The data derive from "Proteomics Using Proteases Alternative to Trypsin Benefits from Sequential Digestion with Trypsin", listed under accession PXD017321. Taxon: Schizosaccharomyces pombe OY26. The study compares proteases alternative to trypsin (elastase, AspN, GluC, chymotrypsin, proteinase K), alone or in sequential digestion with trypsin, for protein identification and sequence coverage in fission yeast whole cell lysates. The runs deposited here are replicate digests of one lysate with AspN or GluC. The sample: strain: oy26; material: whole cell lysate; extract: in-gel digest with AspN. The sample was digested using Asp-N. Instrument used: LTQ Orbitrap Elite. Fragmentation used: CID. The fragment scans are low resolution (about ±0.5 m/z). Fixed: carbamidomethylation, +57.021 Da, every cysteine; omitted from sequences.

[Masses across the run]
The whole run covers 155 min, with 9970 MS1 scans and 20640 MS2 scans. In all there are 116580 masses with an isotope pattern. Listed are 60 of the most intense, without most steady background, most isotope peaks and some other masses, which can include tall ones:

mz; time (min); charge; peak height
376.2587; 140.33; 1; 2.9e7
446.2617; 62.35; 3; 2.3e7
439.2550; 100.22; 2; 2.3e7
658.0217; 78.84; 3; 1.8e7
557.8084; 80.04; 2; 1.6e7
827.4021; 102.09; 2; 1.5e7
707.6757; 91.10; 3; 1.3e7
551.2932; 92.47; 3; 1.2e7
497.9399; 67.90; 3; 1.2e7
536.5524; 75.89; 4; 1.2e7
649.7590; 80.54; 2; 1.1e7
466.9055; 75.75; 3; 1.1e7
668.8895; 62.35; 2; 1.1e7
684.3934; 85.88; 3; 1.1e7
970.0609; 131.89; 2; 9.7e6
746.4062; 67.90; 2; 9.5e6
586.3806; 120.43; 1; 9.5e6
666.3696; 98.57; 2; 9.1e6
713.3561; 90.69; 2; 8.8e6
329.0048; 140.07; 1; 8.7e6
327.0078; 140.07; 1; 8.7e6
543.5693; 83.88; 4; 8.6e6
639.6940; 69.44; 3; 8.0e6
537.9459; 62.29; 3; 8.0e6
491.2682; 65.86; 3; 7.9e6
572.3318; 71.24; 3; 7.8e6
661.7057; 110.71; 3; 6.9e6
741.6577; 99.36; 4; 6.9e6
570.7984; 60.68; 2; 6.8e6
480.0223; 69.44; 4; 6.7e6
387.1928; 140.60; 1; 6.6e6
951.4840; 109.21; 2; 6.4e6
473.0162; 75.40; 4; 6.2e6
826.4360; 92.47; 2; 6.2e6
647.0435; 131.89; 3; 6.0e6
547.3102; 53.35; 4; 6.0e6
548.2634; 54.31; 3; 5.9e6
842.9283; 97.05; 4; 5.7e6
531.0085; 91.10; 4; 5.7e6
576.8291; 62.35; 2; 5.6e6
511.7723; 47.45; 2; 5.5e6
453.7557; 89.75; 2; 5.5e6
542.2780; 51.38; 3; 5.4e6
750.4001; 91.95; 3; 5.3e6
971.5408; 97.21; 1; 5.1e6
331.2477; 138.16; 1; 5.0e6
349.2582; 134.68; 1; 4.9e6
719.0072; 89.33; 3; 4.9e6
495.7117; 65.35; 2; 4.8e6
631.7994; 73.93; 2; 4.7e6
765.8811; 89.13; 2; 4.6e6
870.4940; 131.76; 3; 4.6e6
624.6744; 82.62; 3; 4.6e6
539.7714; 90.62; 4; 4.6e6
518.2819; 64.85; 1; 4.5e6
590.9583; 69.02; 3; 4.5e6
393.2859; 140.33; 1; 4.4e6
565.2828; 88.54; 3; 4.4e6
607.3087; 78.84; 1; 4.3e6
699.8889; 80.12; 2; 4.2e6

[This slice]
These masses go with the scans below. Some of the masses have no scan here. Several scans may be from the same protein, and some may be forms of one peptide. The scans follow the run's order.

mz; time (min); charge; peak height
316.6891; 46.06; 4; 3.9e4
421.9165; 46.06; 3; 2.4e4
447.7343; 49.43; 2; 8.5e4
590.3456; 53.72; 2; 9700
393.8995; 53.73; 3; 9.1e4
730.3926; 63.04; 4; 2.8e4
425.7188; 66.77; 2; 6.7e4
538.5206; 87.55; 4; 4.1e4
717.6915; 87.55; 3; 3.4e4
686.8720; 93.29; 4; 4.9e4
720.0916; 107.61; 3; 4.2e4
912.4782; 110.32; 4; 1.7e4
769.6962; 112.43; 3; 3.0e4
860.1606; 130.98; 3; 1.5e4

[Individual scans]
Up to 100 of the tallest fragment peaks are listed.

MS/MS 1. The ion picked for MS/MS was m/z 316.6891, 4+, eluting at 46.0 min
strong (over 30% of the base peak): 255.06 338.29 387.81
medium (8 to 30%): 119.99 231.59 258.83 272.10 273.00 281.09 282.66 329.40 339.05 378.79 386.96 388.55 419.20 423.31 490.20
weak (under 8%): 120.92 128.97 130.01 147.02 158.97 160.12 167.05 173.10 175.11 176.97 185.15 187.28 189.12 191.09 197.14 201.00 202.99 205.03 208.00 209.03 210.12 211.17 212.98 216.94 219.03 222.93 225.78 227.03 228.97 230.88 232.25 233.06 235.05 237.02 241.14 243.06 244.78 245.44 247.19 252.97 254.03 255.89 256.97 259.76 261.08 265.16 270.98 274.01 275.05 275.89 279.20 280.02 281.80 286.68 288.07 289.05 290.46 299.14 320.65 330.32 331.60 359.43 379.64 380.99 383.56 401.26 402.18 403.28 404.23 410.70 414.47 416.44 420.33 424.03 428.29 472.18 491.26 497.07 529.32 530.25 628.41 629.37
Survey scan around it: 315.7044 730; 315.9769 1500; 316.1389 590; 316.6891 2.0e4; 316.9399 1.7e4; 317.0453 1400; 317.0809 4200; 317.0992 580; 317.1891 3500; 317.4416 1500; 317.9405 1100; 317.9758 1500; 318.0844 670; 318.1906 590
Sequence: DRFAVMRLKK
Est. probability: 99%
Fragment assignments:
m/z 387.81: y6++
m/z 338.29: y5++
m/z 255.06: b2-NH3
m/z 419.20: b3
m/z 490.20: b4
m/z 258.83: y6+++
m/z 423.31: y7++
m/z 282.66: y7+++
m/z 119.99: imm F
m/z 272.10: b2
m/z 275.05: y2
m/z 491.26: b4 13C
m/z 420.33: b3 13C
m/z 147.02: y1

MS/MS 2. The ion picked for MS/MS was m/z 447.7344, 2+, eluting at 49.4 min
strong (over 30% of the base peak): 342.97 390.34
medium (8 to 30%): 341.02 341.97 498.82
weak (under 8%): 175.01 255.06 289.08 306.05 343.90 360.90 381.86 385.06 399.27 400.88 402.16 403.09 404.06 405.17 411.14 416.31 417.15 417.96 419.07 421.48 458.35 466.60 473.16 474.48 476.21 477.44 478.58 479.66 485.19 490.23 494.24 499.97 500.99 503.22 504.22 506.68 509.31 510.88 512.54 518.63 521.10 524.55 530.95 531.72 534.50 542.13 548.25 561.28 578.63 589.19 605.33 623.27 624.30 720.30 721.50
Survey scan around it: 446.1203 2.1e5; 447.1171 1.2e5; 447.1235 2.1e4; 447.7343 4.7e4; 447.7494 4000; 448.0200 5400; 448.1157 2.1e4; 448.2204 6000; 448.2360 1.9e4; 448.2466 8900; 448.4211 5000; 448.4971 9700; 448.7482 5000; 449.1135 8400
Sequence: DRFAVMR
Est. probability: 99%
Fragment assignments:
m/z 390.34: y6++
m/z 623.27: y5
m/z 476.21: y4
m/z 720.30: b6
m/z 405.17: y3
m/z 589.19: b5
m/z 175.01: y1
m/z 624.30: y5 13C

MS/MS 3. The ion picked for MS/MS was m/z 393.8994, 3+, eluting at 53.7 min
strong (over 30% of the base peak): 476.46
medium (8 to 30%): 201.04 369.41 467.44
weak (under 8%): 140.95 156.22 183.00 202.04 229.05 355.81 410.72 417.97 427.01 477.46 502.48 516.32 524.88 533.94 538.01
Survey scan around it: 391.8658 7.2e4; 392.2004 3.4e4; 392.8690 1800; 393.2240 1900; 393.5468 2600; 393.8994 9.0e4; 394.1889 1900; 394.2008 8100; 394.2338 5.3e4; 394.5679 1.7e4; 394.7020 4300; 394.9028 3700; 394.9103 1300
Sequence: DIVDHKRALI
Est. probability: 90%
Fragment assignments:
m/z 476.46: y8++
m/z 201.04: a2 or y5+++
m/z 369.41: y6++
m/z 467.44: y8-H2O++
m/z 427.01: y7++
m/z 229.05: b2
m/z 355.81: y9+++
m/z 524.88: b9++

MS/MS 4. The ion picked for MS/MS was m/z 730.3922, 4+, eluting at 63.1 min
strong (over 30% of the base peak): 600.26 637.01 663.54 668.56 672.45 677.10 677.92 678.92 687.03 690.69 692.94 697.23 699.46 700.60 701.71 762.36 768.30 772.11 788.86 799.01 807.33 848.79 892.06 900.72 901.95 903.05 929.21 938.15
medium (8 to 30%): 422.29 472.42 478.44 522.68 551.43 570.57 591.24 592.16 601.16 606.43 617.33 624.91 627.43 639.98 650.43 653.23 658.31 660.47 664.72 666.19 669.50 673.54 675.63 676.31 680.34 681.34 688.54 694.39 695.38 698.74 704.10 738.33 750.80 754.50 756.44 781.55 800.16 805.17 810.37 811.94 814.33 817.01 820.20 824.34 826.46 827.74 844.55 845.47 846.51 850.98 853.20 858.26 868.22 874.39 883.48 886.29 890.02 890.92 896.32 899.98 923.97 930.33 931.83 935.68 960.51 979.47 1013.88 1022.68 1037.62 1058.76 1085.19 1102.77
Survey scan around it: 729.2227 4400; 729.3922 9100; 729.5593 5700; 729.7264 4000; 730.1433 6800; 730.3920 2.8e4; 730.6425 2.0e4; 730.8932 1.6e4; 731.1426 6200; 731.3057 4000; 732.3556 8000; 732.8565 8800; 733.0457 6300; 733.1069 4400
Sequence: DVCNKWASSAWAKKLEAKKVRSQLN via the M+1 peak
Est. probability: 90%
Competing matches: DVCNKWASSAWAKKLEAKKVRSQLN[Deamidated] 5%
A deamidated peptide is hard to tell from a heavier isotope of the unmodified one.
Fragment assignments (first sequence):
m/z 848.79: y22+++ or b22+++
m/z 901.95: y23+++
m/z 807.33: y14++
m/z 938.15: b16++
m/z 844.55: y7
m/z 935.68: y16++
m/z 1022.68: y18++
m/z 874.39: b7
m/z 617.33: y5 or b5
m/z 817.01: b14++
m/z 1037.62: b18++

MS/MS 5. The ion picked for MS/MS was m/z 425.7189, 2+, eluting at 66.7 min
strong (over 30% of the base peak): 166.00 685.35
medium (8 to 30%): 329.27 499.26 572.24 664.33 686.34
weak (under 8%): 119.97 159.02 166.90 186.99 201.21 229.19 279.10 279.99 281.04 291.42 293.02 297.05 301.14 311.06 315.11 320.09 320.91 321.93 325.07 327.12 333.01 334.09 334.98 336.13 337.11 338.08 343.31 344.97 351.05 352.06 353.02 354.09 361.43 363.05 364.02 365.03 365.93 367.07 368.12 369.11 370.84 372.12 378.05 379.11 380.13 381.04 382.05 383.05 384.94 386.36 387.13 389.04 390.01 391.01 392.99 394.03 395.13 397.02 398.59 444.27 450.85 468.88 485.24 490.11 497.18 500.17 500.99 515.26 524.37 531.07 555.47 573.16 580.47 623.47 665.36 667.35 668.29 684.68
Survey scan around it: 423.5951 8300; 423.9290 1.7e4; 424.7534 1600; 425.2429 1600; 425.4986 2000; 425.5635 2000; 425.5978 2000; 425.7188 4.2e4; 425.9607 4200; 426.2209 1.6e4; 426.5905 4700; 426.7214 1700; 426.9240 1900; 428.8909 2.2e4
Sequence: DAKEAGIF
Est. probability: 99%
Fragment assignments:
m/z 685.35: b7
m/z 166.00: y1
m/z 686.34: b7 13C
m/z 664.33: y6
m/z 572.24: b6
m/z 667.35: b7-H2O
m/z 515.26: b5
m/z 186.99: b2
m/z 279.10: y2
m/z 336.13: y3
m/z 159.02: a2
m/z 119.97: imm F
m/z 665.36: y6 13C
m/z 444.27: b4
m/z 573.16: b6 13C

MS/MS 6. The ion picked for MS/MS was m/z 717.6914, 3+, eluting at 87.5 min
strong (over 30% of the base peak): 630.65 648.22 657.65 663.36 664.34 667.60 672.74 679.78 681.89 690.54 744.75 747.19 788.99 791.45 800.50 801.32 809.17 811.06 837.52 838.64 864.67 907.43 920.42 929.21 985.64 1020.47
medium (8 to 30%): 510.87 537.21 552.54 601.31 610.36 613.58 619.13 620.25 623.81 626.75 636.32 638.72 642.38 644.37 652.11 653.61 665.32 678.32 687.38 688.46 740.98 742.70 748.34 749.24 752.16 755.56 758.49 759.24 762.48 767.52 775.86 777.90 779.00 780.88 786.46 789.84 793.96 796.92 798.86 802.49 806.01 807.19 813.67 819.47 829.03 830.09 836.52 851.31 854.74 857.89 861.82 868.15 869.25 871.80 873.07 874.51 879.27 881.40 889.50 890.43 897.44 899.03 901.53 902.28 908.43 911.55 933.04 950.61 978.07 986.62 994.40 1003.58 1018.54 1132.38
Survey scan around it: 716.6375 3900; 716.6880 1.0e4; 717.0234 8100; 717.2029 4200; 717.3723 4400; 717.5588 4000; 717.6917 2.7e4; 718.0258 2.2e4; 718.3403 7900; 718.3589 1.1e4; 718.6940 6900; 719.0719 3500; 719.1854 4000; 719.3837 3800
Sequence: DFSKGEENLIESHIKEIY
Est. probability: 99%
Fragment assignments:
m/z 679.78: y11++ or y17+++
m/z 837.52: y14++
m/z 985.64: b17++
m/z 744.75: y12++
m/z 657.65: b17+++
m/z 929.21: b16++
m/z 809.17: y13++
m/z 800.50: b14++
m/z 1020.47: b9
m/z 864.67: b15++
m/z 907.43: b8
m/z 664.34: b6
m/z 630.65: y16+++
m/z 1018.54: y8 or y17++
m/z 510.87: b9++
m/z 908.43: b8 13C
m/z 889.50: y7
m/z 890.43: y7 13C
m/z 901.53: y15++

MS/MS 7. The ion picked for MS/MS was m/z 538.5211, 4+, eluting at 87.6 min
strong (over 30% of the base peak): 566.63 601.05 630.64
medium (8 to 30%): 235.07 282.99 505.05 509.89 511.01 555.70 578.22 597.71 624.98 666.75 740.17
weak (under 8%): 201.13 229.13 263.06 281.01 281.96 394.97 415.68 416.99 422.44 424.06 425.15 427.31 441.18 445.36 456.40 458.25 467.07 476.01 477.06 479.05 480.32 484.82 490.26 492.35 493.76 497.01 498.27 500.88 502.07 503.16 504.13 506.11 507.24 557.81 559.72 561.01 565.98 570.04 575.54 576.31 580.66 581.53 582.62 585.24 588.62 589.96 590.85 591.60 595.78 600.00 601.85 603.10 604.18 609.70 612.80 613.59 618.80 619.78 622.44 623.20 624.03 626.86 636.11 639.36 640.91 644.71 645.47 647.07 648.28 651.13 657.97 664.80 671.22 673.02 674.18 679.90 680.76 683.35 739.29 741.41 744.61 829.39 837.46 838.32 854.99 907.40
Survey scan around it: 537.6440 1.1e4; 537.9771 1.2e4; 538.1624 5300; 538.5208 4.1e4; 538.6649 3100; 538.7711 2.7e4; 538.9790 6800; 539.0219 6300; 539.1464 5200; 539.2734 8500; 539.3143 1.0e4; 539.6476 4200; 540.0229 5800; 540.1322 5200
Sequence: DFSKGEENLIESHIKEIY
Est. probability: 99%
Fragment assignments:
m/z 630.64: y16+++
m/z 566.63: y9++
m/z 666.75: b12-H2O++ or b12-NH3++
m/z 509.89: y8++
m/z 235.07: a2
m/z 263.06: b2
m/z 907.40: b8

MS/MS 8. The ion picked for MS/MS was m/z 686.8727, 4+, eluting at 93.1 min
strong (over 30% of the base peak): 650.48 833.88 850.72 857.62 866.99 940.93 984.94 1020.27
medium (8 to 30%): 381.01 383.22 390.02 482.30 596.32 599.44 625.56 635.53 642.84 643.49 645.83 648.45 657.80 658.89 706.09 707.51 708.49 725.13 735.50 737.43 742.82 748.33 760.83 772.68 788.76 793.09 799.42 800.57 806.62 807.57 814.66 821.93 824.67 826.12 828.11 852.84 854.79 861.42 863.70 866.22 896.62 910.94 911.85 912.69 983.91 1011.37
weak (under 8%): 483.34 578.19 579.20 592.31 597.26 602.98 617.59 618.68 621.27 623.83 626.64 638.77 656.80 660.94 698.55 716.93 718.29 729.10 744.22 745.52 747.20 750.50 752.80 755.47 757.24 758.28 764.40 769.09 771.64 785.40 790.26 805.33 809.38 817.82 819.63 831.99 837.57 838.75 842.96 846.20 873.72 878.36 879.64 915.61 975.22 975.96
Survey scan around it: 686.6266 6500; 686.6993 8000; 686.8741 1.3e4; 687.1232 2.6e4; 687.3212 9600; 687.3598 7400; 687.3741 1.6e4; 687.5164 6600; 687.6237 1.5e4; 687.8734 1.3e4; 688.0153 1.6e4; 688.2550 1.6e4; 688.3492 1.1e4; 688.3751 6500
Sequence: [Acetyl]-ALRVPKASGPQLFREGYRIMQGVE
Est. probability: 99%
Fragment assignments:
m/z 833.88: b22+++
m/z 940.93: y16++
m/z 983.91: y17++
m/z 742.82: y12++
m/z 707.51: b6
m/z 383.22: b3
m/z 482.30: b4
m/z 390.02: b7++
m/z 799.42: y13++
m/z 708.49: b6 13C
m/z 863.70: y14++
m/z 483.34: b4 13C

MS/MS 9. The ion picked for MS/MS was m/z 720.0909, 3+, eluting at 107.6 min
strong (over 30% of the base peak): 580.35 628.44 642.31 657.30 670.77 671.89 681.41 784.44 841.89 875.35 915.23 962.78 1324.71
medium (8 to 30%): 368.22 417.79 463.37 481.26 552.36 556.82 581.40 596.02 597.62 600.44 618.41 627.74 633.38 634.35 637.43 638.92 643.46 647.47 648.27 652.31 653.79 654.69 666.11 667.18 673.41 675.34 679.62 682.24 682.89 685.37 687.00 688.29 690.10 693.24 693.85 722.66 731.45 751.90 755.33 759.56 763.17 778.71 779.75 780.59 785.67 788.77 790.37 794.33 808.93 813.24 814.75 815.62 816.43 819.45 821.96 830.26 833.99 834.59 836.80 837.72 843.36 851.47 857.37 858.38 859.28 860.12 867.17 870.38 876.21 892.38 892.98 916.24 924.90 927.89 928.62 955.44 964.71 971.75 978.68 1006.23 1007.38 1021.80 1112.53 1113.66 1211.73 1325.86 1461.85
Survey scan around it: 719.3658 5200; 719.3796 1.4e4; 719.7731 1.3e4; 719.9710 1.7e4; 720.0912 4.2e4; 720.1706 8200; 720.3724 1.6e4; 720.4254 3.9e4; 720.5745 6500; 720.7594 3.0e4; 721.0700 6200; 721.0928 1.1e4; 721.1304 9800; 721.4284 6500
Sequence: DAATIIRELEVIHPAAKLVV
Est. probability: 99%
Fragment assignments:
m/z 962.78: b18-H2O++
m/z 915.23: b17++
m/z 681.41: b19+++
m/z 841.89: b16-H2O++
m/z 1324.71: b12
m/z 971.75: b18++
m/z 731.45: b13++
m/z 1325.86: b12 13C
m/z 1211.73: b11
m/z 1112.53: b10
m/z 834.59: y8
m/z 1113.66: b10 13C
m/z 556.82: b10++
m/z 815.62: b15++
m/z 870.38: b8
m/z 600.44: y6
m/z 1461.85: b13

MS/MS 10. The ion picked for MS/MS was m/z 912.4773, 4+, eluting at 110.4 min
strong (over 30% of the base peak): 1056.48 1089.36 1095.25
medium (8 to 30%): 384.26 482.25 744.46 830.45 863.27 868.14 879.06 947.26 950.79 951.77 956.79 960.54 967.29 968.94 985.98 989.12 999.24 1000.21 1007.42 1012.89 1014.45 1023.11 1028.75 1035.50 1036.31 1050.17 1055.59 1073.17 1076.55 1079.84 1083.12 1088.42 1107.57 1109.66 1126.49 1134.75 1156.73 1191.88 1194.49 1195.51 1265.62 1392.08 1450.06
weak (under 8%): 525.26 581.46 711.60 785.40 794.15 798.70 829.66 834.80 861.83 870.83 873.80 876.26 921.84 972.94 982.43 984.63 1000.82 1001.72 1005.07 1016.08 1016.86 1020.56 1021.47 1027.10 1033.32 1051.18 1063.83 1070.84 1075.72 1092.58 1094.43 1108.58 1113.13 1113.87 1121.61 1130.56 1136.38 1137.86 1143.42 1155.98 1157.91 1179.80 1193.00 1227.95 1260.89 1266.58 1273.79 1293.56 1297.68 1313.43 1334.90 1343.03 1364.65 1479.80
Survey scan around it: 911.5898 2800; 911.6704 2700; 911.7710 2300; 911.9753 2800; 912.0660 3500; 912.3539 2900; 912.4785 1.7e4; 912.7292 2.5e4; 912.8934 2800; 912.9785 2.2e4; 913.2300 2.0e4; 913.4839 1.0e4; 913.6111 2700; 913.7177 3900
Sequence: none found

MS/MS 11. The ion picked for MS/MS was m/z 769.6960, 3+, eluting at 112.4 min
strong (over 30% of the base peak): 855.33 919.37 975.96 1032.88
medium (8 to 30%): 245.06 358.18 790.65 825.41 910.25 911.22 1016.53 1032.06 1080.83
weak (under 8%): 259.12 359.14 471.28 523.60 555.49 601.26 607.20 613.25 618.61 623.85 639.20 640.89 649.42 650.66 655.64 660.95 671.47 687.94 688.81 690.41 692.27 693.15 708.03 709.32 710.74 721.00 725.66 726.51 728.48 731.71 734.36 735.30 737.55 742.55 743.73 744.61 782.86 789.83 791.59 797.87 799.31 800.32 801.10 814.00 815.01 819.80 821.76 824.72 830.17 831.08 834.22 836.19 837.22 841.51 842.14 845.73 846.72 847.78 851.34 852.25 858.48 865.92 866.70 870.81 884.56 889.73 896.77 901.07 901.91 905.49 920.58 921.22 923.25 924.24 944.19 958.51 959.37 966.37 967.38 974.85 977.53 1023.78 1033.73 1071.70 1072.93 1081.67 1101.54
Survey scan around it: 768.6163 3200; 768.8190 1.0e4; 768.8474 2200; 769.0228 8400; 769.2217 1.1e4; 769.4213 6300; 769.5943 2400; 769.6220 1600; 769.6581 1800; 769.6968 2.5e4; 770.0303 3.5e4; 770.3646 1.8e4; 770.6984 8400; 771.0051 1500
Sequence: DELLQEAEAYARRIADGEEE
Est. probability: 99%
Fragment assignments:
m/z 919.37: y16++
m/z 855.33: y15++
m/z 1032.06: y18++
m/z 1080.83: b19++
m/z 790.65: y14++
m/z 358.18: b3
m/z 245.06: b2
m/z 923.25: b16++
m/z 471.28: b4
m/z 690.41: y12++
m/z 728.48: b6
m/z 799.31: b7
m/z 830.17: b14++
m/z 359.14: b3 13C

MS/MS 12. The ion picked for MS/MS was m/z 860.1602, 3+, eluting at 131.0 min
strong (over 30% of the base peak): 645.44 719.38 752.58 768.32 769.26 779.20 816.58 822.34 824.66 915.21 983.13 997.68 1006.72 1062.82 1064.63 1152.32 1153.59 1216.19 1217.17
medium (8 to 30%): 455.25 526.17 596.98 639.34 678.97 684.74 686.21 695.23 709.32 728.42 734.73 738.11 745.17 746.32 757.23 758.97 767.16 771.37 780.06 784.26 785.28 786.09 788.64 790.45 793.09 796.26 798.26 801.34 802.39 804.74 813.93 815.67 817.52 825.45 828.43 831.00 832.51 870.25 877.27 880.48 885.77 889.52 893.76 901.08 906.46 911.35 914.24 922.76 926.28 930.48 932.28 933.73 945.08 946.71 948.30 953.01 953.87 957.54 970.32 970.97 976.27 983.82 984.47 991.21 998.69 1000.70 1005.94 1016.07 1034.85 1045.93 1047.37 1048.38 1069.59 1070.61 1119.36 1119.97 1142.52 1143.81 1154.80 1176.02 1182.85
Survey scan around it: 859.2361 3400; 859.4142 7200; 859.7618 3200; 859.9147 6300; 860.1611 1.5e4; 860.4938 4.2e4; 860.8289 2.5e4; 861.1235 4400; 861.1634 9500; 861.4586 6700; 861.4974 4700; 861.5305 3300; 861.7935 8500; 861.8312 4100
Sequence: DLLLLAIQYVPKVLNYHVPIQE
Est. probability: 99%
Fragment assignments:
m/z 1152.32: b20++
m/z 1062.82: y18++
m/z 719.38: y12++
m/z 768.32: y13++
m/z 997.68: b17++
m/z 1216.19: b21++
m/z 752.58: b7
m/z 790.45: b14++
m/z 880.48: b8
m/z 1047.37: b18++
m/z 914.24: y15++
m/z 639.34: b6
m/z 1119.36: y19++
m/z 455.25: b4

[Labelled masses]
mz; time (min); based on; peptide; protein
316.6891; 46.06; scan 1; DRFAVMRLKK; rpl14
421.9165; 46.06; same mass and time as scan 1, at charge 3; DRFAVMRLKK; rpl14
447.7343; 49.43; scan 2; DRFAVMR; rpl14
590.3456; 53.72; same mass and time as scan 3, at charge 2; DIVDHKRALI; rpl14
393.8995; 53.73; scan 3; DIVDHKRALI; rpl14
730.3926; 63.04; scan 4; DVCNKWASSAWAKKLEAKKVRSQLN via the M+1 peak; rpl14
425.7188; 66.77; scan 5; DAKEAGIF; cct8
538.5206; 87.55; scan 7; DFSKGEENLIESHIKEIY; cct8
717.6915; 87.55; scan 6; DFSKGEENLIESHIKEIY; cct8
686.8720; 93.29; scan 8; [Acetyl]-ALRVPKASGPQLFREGYRIMQGVE; cct8
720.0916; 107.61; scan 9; DAATIIRELEVIHPAAKLVV; cct8
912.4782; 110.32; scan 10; unknown; -
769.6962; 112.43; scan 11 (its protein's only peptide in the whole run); DELLQEAEAYARRIADGEEE; pre10 (rests on one peptide)
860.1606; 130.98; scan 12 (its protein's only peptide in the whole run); DLLLLAIQYVPKVLNYHVPIQE; SPAC1142.04 (rests on one peptide)

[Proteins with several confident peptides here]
- Scans 1, 2, 3 and 4: 4 peptides of Large ribosomal subunit protein eL14 (rpl14, O94238). These scans cover residues 30-39, 82-106 and 109-118 of its 134 residues.
- Scans 5, 6, 7, 8 and 9: 4 peptides of Probable T-complex protein 1 subunit theta (cct8, P78921). These scans cover residues 2-25, 67-86, 267-284 and 492-499 of its 546 residues.